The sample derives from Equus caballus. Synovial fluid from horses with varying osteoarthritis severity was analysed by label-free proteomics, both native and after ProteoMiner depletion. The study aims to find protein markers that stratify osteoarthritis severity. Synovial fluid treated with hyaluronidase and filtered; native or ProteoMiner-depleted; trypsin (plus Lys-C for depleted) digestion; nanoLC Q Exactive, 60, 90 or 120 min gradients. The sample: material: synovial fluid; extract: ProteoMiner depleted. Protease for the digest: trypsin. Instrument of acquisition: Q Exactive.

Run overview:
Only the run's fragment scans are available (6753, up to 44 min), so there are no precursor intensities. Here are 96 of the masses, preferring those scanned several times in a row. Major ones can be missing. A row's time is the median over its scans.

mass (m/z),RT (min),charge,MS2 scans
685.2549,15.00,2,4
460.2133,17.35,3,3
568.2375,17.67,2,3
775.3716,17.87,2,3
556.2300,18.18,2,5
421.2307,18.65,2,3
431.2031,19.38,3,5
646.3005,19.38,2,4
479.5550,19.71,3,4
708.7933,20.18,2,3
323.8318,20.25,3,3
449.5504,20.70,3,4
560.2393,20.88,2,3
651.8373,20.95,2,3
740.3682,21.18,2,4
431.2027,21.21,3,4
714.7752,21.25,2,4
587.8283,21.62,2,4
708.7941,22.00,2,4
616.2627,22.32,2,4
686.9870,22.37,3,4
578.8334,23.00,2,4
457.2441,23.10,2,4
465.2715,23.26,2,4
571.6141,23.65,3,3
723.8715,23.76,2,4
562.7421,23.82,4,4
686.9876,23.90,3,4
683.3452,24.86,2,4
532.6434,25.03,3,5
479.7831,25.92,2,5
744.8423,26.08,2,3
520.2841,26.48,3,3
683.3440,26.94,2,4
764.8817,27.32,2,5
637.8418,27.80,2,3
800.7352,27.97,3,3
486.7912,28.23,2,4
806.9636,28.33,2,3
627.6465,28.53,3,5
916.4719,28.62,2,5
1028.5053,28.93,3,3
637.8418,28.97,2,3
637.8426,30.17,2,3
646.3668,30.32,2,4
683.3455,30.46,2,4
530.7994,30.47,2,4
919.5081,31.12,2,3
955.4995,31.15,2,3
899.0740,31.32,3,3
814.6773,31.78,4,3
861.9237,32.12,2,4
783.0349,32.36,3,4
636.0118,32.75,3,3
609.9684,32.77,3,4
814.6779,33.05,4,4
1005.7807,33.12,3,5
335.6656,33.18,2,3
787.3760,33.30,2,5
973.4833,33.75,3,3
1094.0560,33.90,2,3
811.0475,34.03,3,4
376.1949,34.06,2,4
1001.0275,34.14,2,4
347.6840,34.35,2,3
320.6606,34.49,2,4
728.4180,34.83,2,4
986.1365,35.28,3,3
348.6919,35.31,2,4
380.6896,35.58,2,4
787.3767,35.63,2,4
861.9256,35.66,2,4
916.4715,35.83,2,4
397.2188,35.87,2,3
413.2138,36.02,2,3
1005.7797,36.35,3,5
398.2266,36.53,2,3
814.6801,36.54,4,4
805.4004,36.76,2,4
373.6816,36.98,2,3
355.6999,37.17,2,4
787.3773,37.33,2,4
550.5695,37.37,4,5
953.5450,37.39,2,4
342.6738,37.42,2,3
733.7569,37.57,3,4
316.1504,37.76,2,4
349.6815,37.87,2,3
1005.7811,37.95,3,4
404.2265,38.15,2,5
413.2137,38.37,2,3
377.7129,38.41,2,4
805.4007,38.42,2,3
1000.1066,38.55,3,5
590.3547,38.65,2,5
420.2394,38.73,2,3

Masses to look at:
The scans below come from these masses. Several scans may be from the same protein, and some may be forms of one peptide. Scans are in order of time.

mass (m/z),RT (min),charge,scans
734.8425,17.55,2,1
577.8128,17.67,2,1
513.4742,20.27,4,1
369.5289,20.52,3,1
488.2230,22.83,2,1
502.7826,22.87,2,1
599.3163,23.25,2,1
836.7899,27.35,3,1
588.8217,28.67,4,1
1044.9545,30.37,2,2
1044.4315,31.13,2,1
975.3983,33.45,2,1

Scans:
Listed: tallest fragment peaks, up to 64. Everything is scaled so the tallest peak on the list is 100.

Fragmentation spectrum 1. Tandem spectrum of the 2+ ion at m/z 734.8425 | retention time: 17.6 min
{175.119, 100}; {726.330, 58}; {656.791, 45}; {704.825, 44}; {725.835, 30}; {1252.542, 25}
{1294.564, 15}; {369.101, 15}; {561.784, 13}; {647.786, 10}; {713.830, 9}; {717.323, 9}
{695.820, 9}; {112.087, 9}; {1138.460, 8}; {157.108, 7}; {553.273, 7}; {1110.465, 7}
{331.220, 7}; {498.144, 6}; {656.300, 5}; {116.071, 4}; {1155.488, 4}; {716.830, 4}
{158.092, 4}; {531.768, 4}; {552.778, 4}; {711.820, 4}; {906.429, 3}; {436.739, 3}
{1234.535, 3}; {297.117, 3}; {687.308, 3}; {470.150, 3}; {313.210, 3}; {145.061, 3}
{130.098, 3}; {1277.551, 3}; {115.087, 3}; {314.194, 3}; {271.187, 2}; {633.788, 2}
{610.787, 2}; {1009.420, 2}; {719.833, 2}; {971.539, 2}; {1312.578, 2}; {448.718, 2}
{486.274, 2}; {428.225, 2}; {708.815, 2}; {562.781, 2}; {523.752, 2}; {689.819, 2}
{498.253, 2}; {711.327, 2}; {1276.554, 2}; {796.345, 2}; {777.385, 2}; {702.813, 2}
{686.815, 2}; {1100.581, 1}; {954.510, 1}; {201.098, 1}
ID: SGSDEVQVGQERR, carrying a sodium ion in place of a proton (+21.982 Da) at an undetermined site (prob. 0.90)
Assigned peaks:
m/z 112.087: immonium R-NH3
m/z 145.061: b2
m/z 157.108: y1-H2O
m/z 158.092: y1-NH3
m/z 175.119: y1
m/z 313.210: y2-H2O
m/z 314.194: y2-NH3
m/z 331.220: y2
m/z 369.101: b4
m/z 428.225: y7-NH3++
m/z 436.739: y7++
m/z 470.150: a5
m/z 486.274: y8++
m/z 498.144: b5
m/z 610.787: y10-NH3++
m/z 647.786: b12++
m/z 725.835: prec-H2O++
m/z 726.330: prec-NH3++
m/z 954.510: y8-NH3
m/z 971.539: y8
m/z 1009.420: b10
m/z 1100.581: y9
m/z 1110.465: a11
m/z 1138.460: b11
m/z 1276.554: b12-H2O
m/z 1294.564: b12

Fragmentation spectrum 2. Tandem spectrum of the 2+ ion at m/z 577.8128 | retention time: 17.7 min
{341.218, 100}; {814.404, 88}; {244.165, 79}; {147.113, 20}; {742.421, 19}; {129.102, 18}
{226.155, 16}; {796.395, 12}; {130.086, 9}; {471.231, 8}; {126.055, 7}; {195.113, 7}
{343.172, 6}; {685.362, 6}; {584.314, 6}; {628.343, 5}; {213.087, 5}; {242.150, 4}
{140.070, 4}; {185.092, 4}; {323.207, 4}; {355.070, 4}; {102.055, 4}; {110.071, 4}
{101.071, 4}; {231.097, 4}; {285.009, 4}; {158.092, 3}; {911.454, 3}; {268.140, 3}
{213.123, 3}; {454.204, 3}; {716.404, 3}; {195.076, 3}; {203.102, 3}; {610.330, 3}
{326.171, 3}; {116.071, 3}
ID: ETLQRADPPK (prob. 0.99)
Assigned peaks:
m/z 101.071: immonium Q
m/z 102.055: a1
m/z 129.102: y1-H2O
m/z 130.086: y1-NH3
m/z 147.113: y1
m/z 195.113: PP internal
m/z 203.102: a2
m/z 213.087: b2-H2O
m/z 226.155: y2-H2O
m/z 231.097: b2
m/z 242.150: LQ internal
m/z 244.165: y2
m/z 323.207: y3-H2O
m/z 326.171: b3-H2O
m/z 341.218: y3
m/z 343.172: RAD internal
m/z 471.231: QRAD internal
m/z 610.330: b5-H2O
m/z 628.343: b5
m/z 796.395: b7-H2O
m/z 814.404: b7
m/z 911.454: b8

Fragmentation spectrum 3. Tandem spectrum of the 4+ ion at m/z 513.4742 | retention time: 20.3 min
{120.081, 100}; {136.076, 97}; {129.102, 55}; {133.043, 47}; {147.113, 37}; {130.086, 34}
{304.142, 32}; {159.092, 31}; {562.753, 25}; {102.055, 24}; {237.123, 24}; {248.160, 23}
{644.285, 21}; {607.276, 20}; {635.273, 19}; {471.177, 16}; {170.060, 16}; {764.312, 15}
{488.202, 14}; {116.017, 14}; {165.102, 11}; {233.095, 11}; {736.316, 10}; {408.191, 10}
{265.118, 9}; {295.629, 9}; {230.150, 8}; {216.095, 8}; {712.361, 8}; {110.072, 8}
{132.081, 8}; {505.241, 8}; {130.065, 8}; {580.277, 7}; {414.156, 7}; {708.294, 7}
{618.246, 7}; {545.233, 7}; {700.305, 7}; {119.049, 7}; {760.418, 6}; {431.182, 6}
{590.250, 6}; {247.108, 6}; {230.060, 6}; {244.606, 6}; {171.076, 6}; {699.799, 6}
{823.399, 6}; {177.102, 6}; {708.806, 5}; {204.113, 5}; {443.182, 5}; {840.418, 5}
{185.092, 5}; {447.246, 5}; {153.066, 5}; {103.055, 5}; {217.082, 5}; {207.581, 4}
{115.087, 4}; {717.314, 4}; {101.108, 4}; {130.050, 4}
ID: C[Carbamidomethyl]NRGFEYSERGDATC[Carbamidomethyl]TK (prob. 0.99)
Assigned peaks:
m/z 101.108: immonium K
m/z 102.055: immonium E
m/z 120.081: immonium F
m/z 129.102: y1-H2O
m/z 130.086: y1-NH3
m/z 133.043: a1
m/z 136.076: immonium Y
m/z 147.113: y1
m/z 207.581: b3-NH3++
m/z 216.095: b3++
m/z 217.082: SE internal
m/z 230.150: y2-H2O
m/z 244.606: b4++
m/z 248.160: y2
m/z 408.191: y3
m/z 414.156: b3-NH3
m/z 431.182: b3
m/z 471.177: b4-NH3
m/z 488.202: b4
m/z 562.753: y10++
m/z 580.277: y5
m/z 607.276: a5
m/z 618.246: b5-NH3
m/z 635.273: b5
m/z 644.285: y11++
m/z 699.799: y12-H2O++
m/z 700.305: y12-H2O++ isotope
m/z 708.806: y12++
m/z 736.316: a6
m/z 764.312: b6

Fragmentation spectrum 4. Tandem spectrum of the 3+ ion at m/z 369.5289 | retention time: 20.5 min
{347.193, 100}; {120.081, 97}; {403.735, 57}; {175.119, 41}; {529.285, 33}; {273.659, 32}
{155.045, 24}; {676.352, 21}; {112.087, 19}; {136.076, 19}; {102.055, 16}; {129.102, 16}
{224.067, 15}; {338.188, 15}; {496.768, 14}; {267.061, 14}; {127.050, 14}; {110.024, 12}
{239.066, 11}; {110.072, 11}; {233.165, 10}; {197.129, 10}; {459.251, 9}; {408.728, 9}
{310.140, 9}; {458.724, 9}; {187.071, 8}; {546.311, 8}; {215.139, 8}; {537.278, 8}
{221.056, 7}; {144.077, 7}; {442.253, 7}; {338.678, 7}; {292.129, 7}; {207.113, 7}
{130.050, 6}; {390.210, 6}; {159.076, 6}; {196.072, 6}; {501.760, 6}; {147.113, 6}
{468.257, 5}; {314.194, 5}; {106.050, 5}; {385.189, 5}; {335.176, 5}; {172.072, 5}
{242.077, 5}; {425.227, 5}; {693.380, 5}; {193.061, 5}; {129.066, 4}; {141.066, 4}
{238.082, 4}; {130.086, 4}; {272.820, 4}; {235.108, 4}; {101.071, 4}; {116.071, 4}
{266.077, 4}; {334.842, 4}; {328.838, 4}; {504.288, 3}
ID: NGEIFSQRR (prob. 0.99)
Assigned peaks:
m/z 101.071: immonium Q
m/z 102.055: immonium E
m/z 112.087: immonium R-NH3
m/z 120.081: immonium F
m/z 144.077: a2
m/z 155.045: b2-NH3
m/z 159.076: GE-CO internal
m/z 172.072: b2
m/z 175.119: y1
m/z 187.071: GE internal
m/z 207.113: FS-CO internal
m/z 235.108: FS internal
m/z 273.659: y4++
m/z 314.194: y2-NH3
m/z 338.188: y5-H2O++
m/z 338.678: y5-NH3++
m/z 347.193: y5++
m/z 403.735: y6++
m/z 442.253: y3-NH3
m/z 459.251: y7-H2O++
m/z 468.257: y7++
m/z 496.768: y8++
m/z 529.285: y4-NH3
m/z 546.311: y4
m/z 676.352: y5-NH3
m/z 693.380: y5

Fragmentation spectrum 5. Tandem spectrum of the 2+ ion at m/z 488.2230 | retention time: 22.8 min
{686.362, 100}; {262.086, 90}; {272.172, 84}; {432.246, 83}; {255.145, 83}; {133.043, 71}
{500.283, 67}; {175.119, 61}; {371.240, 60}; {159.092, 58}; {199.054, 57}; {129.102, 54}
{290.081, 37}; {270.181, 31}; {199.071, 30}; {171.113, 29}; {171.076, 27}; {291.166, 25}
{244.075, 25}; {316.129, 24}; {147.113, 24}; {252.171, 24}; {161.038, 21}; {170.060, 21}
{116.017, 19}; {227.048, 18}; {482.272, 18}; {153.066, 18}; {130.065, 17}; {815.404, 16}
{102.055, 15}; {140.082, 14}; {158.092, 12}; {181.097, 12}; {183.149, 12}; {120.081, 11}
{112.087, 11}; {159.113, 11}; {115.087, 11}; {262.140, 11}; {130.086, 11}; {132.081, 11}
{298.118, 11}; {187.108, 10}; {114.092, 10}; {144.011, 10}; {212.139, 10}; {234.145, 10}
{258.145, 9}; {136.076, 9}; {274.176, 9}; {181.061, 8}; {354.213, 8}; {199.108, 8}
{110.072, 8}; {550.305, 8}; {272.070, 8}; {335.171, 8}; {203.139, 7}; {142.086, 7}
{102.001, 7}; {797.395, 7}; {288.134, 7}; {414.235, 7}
ID: C[Carbamidomethyl]EWEVPR (prob. 0.99)
Assigned peaks:
m/z 102.055: immonium E
m/z 112.087: immonium R-NH3
m/z 133.043: a1
m/z 158.092: y1-NH3
m/z 159.092: immonium W
m/z 175.119: y1
m/z 255.145: y2-NH3
m/z 262.086: a2
m/z 272.070: b2-H2O
m/z 272.172: y2
m/z 288.134: EW-CO internal
m/z 290.081: b2
m/z 298.118: EW-H2O internal
m/z 316.129: EW internal
m/z 335.171: y5-NH3++
m/z 354.213: y3-NH3
m/z 371.240: y3
m/z 482.272: y4-H2O
m/z 500.283: y4
m/z 686.362: y5
m/z 797.395: y6-H2O
m/z 815.404: y6

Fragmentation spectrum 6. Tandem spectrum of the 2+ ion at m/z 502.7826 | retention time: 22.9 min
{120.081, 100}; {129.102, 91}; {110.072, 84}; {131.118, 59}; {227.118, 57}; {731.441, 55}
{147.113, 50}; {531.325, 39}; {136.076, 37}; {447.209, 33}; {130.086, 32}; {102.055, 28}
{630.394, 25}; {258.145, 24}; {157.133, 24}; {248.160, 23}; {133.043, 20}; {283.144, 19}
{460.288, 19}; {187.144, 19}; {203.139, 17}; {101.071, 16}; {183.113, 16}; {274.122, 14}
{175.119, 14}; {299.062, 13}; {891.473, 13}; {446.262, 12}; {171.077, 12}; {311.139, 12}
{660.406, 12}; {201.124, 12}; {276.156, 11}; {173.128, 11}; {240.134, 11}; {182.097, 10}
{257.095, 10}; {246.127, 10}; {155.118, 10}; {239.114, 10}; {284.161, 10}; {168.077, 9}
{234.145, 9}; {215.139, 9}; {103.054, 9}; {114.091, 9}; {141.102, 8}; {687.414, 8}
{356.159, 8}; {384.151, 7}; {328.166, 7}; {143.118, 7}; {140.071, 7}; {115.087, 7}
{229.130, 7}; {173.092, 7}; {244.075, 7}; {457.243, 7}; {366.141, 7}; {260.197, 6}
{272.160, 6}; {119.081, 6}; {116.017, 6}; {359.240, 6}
ID: LC[Carbamidomethyl]TVATLRA (prob. 0.90)
Assigned peaks:
m/z 133.043: immonium C(cam)
m/z 229.130: y2-NH3
m/z 246.127: a2
m/z 274.122: b2
m/z 359.240: y3
m/z 460.288: y4
m/z 531.325: y5
m/z 630.394: y6
m/z 731.441: y7
m/z 891.473: y8

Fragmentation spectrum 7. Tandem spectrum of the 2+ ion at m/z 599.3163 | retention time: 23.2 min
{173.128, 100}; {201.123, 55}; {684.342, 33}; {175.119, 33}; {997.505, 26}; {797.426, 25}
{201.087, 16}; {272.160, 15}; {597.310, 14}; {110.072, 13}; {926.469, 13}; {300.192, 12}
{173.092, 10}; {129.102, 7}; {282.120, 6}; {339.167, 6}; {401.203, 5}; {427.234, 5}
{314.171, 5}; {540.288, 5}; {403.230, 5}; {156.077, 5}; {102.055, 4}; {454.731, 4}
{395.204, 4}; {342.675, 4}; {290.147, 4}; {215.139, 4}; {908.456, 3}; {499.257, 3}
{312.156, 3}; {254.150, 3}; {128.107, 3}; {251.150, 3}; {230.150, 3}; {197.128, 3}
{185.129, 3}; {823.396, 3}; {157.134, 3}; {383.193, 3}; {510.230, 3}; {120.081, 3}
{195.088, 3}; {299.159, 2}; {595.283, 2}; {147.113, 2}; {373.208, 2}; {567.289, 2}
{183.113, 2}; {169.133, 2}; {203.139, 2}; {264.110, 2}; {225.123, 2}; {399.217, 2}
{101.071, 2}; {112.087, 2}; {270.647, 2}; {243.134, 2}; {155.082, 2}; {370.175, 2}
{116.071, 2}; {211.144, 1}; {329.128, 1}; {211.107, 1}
ID: SLAELSGHLDR (prob. 0.99)
Assigned peaks:
m/z 102.055: immonium E
m/z 110.072: immonium H
m/z 112.087: immonium R-NH3
m/z 157.134: LA-CO internal
m/z 173.092: AE-CO internal
m/z 173.128: a2
m/z 175.119: y1
m/z 183.113: b2-H2O
m/z 185.129: LA internal
m/z 195.088: GH internal
m/z 201.087: AE internal
m/z 201.123: b2
m/z 215.139: EL-CO internal
m/z 225.123: EL-H2O internal
m/z 243.134: EL internal
m/z 251.150: HL internal
m/z 254.150: b3-H2O
m/z 264.110: SGH-H2O internal
m/z 272.160: b3
m/z 282.120: SGH internal
m/z 290.147: y2
m/z 299.159: y5++
m/z 314.171: LAE internal
m/z 342.675: y6++
m/z 373.208: a4
m/z 383.193: b4-H2O
m/z 395.204: LSGH internal
m/z 399.217: y7++
m/z 401.203: b4
m/z 403.230: y3
m/z 454.731: y8-H2O++
m/z 499.257: y9++
m/z 540.288: y4
m/z 597.310: y5
m/z 684.342: y6
m/z 797.426: y7
m/z 908.456: y8-H2O
m/z 926.469: y8
m/z 997.505: y9

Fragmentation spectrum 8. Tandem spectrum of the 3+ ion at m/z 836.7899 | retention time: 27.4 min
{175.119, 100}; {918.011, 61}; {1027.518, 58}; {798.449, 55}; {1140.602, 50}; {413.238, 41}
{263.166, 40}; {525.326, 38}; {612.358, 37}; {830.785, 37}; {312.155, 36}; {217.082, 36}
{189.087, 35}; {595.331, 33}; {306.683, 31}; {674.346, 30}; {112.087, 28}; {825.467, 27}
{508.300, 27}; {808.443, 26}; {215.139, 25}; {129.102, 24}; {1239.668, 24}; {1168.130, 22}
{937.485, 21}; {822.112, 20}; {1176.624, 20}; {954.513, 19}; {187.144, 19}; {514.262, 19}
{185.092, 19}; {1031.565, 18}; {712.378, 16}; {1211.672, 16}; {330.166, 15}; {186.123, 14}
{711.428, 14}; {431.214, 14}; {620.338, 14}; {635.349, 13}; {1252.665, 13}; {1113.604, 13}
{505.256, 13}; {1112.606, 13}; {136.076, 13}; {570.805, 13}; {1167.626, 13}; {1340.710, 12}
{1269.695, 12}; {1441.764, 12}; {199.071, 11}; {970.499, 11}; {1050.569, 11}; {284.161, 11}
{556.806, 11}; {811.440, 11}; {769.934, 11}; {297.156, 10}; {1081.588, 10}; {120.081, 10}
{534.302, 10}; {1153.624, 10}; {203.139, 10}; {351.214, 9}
ID: DTLTSRPAQGIVTTLENVSPPRR (prob. 0.99)
Assigned peaks:
m/z 112.087: immonium R-NH3
m/z 175.119: y1
m/z 185.092: SP internal
m/z 187.144: TL-CO internal
m/z 189.087: a2
m/z 199.071: b2-H2O
m/z 215.139: TL internal
m/z 217.082: b2
m/z 263.166: y4++
m/z 284.161: VSP internal
m/z 297.156: PAQ internal
m/z 306.683: y5++
m/z 312.155: b3-H2O
m/z 330.166: b3
m/z 351.214: PPR internal
m/z 413.238: y7++
m/z 431.214: b4
m/z 505.256: b10-H2O++
m/z 508.300: y4-NH3
m/z 514.262: b10++
m/z 525.326: y4
m/z 534.302: y9++
m/z 570.805: b11++
m/z 595.331: y5-NH3
m/z 612.358: y5
m/z 620.338: b12++
m/z 635.349: y11++
m/z 674.346: b6
m/z 711.428: y6
m/z 712.378: b14-H2O++
m/z 769.934: y14++
m/z 798.449: y22+++
m/z 808.443: y7-NH3
m/z 825.467: y7
m/z 830.785: prec-H2O+++
m/z 918.011: y17++
m/z 937.485: y8-NH3
m/z 954.513: y8
m/z 970.499: b9
m/z 1027.518: b10
m/z 1050.569: y9-NH3
m/z 1081.588: y20-NH3++
m/z 1112.606: a11
m/z 1113.604: a11 isotope
m/z 1140.602: b11
m/z 1167.626: b22++
m/z 1168.130: b22++ isotope
m/z 1211.672: a12
m/z 1239.668: b12
m/z 1252.665: y11-NH3
m/z 1269.695: y11
m/z 1340.710: b13
m/z 1441.764: b14

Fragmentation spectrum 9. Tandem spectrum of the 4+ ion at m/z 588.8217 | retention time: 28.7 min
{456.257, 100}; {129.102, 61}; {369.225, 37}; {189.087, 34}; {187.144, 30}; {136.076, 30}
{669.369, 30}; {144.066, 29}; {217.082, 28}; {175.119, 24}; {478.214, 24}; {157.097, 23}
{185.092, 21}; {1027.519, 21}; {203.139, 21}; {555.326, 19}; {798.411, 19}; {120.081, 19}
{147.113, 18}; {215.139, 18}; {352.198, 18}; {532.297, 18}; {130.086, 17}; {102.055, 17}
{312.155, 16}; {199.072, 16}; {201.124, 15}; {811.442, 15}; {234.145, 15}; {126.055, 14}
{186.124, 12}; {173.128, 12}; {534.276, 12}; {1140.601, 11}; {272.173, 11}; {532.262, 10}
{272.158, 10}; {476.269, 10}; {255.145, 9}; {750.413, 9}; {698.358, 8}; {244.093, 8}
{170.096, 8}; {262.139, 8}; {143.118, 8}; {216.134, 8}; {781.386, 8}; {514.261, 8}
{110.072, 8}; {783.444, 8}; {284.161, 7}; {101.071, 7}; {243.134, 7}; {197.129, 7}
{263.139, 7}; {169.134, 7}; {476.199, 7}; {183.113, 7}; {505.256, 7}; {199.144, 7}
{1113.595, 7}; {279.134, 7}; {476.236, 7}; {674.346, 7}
Against scan 8, this peptide measures about 156.09 Da lighter. The peaks in common include scan 8's b2, b6, b10, b10++, b11 and y1. Moved by the same mass: scan 8's y5 to 456.257 (y4 here), y6 to 555.326 (y5 here), y7 to 669.369 (y6 here), y8 to 798.411 (y7 here), y11 to 1113.595 (y10 here).
ID: DTLTSRPAQGIVTTLENVSPPR (prob. 0.99)
Assigned peaks:
m/z 101.071: immonium Q
m/z 102.055: immonium E
m/z 157.097: SP-CO internal
m/z 173.128: VT-CO internal
m/z 175.119: y1
m/z 183.113: VT-H2O internal
m/z 185.092: SP internal
m/z 187.144: TL-CO internal
m/z 189.087: a2
m/z 197.129: TL-H2O internal
m/z 199.072: b2-H2O
m/z 201.124: VT internal
m/z 215.139: TL internal
m/z 217.082: b2
m/z 243.134: LE internal
m/z 244.093: EN internal
m/z 255.145: y2-NH3
m/z 272.173: y2
m/z 284.161: VSP internal
m/z 312.155: b3-H2O
m/z 352.198: y3-NH3
m/z 369.225: y3
m/z 456.257: y4
m/z 505.256: b10-H2O++
m/z 514.261: b10++
m/z 555.326: y5
m/z 669.369: y6
m/z 674.346: b6
m/z 781.386: y7-NH3
m/z 798.411: y7
m/z 1027.519: b10
m/z 1113.595: y10
m/z 1140.601: b11

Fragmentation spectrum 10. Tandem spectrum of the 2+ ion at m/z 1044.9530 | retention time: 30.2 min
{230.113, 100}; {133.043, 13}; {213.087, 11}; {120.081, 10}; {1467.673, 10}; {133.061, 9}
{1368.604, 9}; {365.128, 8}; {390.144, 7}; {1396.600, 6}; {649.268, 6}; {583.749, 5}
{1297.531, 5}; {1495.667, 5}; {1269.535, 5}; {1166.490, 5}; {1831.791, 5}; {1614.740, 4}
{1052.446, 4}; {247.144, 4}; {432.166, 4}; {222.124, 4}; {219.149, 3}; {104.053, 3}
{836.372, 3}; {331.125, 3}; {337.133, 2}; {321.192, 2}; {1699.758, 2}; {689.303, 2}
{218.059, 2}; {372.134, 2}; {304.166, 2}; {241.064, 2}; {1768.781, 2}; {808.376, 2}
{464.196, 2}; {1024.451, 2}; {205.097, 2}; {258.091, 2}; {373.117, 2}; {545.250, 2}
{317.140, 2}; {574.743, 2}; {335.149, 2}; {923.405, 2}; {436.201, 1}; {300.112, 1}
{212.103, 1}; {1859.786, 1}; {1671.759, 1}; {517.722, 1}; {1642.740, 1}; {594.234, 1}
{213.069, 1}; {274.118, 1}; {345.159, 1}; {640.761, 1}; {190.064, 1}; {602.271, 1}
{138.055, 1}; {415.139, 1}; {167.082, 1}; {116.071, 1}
ID: C[Carbamidomethyl]RDLGSFSENMVVFGC[Carbamidomethyl]PN (prob. 0.99)
Assigned peaks:
m/z 104.053: immonium M
m/z 120.081: immonium F
m/z 133.043: a1
m/z 133.061: y1
m/z 190.064: GC[Carbamidomethyl]-CO internal
m/z 205.097: FG internal
m/z 212.103: y2-H2O
m/z 213.087: y2-NH3
m/z 218.059: GC[Carbamidomethyl] internal
m/z 219.149: VF-CO internal
m/z 230.113: y2
m/z 247.144: VF internal
m/z 258.091: C[Carbamidomethyl]P internal
m/z 300.112: b2-NH3
m/z 304.166: VFG internal
m/z 317.140: b2
m/z 331.125: SEN internal
m/z 345.159: NMV internal
m/z 365.128: FGC[Carbamidomethyl] internal
m/z 372.134: y3-H2O
m/z 373.117: y3-NH3
m/z 390.144: y3
m/z 415.139: b3-NH3
m/z 432.166: b3
m/z 464.196: VFGC[Carbamidomethyl] internal
m/z 517.722: b9-H2O++
m/z 545.250: b4
m/z 574.743: b10-H2O++
m/z 583.749: b10++
m/z 594.234: y5
m/z 602.271: b5
m/z 640.761: b11-NH3++
m/z 649.268: b11++
m/z 689.303: b6
m/z 808.376: a7
m/z 836.372: b7
m/z 923.405: b8
m/z 1024.451: a9
m/z 1052.446: b9
m/z 1166.490: b10
m/z 1269.535: a11
m/z 1297.531: b11
m/z 1368.604: a12
m/z 1396.600: b12
m/z 1467.673: a13
m/z 1495.667: b13
m/z 1614.740: a14
m/z 1642.740: b14
m/z 1671.759: a15
m/z 1699.758: b15
m/z 1831.791: a16
m/z 1859.786: b16

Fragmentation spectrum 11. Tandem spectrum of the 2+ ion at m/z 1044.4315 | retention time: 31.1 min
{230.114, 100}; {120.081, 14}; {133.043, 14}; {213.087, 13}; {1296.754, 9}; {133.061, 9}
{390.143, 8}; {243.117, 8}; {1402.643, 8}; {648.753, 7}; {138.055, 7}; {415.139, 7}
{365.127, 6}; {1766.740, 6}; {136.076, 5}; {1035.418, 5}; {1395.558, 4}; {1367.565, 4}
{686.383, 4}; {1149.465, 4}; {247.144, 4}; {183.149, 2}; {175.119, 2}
ID: C[Pyro-carbamidomethyl]RDLGSFSENM[Oxidation]VVFGC[Carbamidomethyl]PN (prob. 0.35)
Assigned peaks:
m/z 120.081: immonium F
m/z 133.043: immonium C(cam)
m/z 133.061: y1
m/z 213.087: y2-NH3
m/z 230.114: y2
m/z 247.144: VF internal
m/z 365.127: FGC[Carbamidomethyl] internal
m/z 390.143: y3
m/z 415.139: b3
m/z 648.753: b11++
m/z 1035.418: b9
m/z 1149.465: b10
m/z 1367.565: a12
m/z 1395.558: b12

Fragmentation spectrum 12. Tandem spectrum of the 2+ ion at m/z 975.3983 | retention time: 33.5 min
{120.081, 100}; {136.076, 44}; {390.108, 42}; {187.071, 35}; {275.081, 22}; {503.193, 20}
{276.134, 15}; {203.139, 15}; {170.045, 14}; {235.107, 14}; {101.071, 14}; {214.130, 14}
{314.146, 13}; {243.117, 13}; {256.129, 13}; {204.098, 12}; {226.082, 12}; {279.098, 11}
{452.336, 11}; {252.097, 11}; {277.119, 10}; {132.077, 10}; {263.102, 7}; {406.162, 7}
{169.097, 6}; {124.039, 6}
ID: NC[Carbamidomethyl]DLFEEVGEYDFQNA (prob. 0.85)
Assigned peaks:
m/z 101.071: immonium Q
m/z 120.081: immonium F
m/z 136.076: immonium Y
m/z 187.071: y2-NH3
m/z 204.098: y2
m/z 235.107: DF-CO internal
m/z 263.102: DF internal
m/z 275.081: b2
m/z 276.134: FQ internal
m/z 277.119: FE internal
m/z 279.098: YD internal
m/z 314.146: y3-H2O
m/z 390.108: b3
m/z 406.162: FEE internal
m/z 503.193: b4

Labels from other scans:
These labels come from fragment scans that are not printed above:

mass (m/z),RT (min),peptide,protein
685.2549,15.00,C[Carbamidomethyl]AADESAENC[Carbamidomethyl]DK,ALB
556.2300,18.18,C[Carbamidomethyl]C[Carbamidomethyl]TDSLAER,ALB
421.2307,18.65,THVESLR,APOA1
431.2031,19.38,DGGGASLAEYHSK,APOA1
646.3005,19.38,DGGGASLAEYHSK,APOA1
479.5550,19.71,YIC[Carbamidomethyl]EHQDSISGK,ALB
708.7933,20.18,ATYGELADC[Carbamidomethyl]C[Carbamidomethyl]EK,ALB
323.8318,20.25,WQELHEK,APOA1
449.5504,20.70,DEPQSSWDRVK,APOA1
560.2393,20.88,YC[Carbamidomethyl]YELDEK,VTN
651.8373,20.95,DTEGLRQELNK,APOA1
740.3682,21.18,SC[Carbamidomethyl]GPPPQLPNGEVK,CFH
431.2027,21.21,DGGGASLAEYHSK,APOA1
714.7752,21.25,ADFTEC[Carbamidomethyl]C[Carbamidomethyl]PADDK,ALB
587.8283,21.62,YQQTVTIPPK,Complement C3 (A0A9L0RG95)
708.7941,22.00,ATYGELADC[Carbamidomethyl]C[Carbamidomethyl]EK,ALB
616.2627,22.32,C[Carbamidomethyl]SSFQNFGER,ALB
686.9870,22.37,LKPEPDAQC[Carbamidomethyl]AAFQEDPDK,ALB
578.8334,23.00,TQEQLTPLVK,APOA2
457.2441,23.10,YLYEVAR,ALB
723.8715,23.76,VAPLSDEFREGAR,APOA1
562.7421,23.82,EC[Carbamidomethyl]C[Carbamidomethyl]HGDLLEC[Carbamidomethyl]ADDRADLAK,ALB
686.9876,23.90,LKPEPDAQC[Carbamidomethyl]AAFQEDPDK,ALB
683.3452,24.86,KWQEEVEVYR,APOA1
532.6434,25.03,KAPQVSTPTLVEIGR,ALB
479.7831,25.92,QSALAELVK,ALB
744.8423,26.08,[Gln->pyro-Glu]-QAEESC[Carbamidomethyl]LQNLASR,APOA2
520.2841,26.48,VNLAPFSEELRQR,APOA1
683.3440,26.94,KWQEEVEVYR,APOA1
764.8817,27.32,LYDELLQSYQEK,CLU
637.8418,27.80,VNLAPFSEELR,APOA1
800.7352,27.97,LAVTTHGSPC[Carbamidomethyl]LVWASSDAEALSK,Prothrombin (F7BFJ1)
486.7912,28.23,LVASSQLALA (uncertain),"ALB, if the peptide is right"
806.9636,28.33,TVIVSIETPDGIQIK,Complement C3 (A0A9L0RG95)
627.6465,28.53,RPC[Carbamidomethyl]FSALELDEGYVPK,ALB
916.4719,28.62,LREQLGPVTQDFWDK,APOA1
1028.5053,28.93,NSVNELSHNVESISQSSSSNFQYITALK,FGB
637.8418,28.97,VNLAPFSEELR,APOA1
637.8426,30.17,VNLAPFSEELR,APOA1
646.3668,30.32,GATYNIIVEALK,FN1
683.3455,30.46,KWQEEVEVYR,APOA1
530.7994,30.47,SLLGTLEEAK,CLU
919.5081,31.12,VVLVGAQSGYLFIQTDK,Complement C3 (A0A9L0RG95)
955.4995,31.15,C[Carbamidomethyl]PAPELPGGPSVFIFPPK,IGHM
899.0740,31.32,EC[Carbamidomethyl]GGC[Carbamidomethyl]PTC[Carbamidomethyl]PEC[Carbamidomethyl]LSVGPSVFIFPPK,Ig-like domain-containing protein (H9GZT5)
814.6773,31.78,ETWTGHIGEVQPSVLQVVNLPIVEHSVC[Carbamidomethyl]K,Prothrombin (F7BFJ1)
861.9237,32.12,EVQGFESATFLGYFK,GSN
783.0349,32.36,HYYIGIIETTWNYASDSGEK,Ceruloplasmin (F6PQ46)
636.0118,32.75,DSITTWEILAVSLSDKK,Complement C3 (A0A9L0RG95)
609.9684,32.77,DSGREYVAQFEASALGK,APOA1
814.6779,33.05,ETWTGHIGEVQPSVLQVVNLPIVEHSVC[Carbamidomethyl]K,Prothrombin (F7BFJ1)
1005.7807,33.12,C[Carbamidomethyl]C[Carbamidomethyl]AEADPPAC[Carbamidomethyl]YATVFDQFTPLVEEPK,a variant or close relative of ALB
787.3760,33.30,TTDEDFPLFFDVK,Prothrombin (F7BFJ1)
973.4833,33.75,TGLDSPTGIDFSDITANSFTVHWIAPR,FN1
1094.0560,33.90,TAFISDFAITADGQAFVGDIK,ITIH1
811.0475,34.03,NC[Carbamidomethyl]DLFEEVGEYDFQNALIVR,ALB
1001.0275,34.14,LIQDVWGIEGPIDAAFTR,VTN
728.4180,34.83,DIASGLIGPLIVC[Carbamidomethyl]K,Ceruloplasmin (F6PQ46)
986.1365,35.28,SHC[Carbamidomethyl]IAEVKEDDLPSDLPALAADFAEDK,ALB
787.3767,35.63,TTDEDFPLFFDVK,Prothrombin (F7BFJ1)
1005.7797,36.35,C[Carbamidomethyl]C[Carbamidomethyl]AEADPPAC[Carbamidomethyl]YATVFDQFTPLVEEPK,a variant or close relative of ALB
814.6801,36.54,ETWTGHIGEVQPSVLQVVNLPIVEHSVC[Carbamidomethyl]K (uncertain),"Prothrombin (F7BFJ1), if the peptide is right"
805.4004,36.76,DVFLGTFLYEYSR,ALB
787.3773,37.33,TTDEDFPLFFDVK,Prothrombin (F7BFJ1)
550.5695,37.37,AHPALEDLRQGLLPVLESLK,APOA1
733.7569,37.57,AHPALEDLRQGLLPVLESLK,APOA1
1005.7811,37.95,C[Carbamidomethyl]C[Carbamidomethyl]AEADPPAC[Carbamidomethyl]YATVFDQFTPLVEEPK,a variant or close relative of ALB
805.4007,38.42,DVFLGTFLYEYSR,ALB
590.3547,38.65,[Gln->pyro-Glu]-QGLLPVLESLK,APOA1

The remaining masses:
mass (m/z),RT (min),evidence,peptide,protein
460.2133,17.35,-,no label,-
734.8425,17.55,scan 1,"SGSDEVQVGQERR, carrying a sodium ion in place of a proton (+21.982 Da) at an undetermined site",Complement C3 (A0A9L0RG95)
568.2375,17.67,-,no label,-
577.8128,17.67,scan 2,ETLQRADPPK,Ig-like domain-containing protein (A0A3Q2HJE2)
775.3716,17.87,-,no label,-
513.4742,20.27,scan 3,C[Carbamidomethyl]NRGFEYSERGDATC[Carbamidomethyl]TK,CFH
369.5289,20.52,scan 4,NGEIFSQRR,C4BPA
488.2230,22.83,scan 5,C[Carbamidomethyl]EWEVPR,Sushi domain-containing protein (F6YWC0)
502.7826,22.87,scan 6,LC[Carbamidomethyl]TVATLRA,ALB
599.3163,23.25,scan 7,SLAELSGHLDR,APOA4
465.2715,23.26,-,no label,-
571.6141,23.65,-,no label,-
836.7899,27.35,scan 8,DTLTSRPAQGIVTTLENVSPPRR,FN1
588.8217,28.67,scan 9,DTLTSRPAQGIVTTLENVSPPR,FN1
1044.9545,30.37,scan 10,C[Carbamidomethyl]RDLGSFSENMVVFGC[Carbamidomethyl]PN,Complement C3 (A0A9L0RG95)
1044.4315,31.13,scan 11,C[Pyro-carbamidomethyl]RDLGSFSENM[Oxidation]VVFGC[Carbamidomethyl]PN (only a guess),"Complement C3 (A0A9L0RG95), if the peptide is right"
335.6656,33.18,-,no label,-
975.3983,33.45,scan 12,NC[Carbamidomethyl]DLFEEVGEYDFQNA,ALB
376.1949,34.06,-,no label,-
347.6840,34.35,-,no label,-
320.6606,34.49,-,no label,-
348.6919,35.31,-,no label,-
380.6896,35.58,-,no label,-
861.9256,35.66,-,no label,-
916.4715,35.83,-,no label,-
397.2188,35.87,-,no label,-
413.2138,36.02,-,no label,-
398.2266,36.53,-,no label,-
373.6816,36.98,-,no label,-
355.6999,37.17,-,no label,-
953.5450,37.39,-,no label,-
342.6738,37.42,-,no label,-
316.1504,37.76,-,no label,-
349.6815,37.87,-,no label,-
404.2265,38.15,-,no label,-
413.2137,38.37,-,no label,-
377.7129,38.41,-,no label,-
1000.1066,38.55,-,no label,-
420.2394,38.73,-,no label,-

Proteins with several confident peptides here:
- Scans 1 and 10: 2 peptides of Complement C3 (C3, A0A9L0RG95). These scans cover residues 1644-1656 and 1719-1736 of its 1736 residues. Scan 11 may belong here too.
- Scans 6 and 12: 2 peptides of Albumin (ALB, P35747). These scans cover residues 98-106 and 414-429 of its 607 residues.
- Scans 8 and 9: 2 peptides of Fibronectin (FN1, Q28377). These scans cover residues 1888-1910 of its 2477 residues.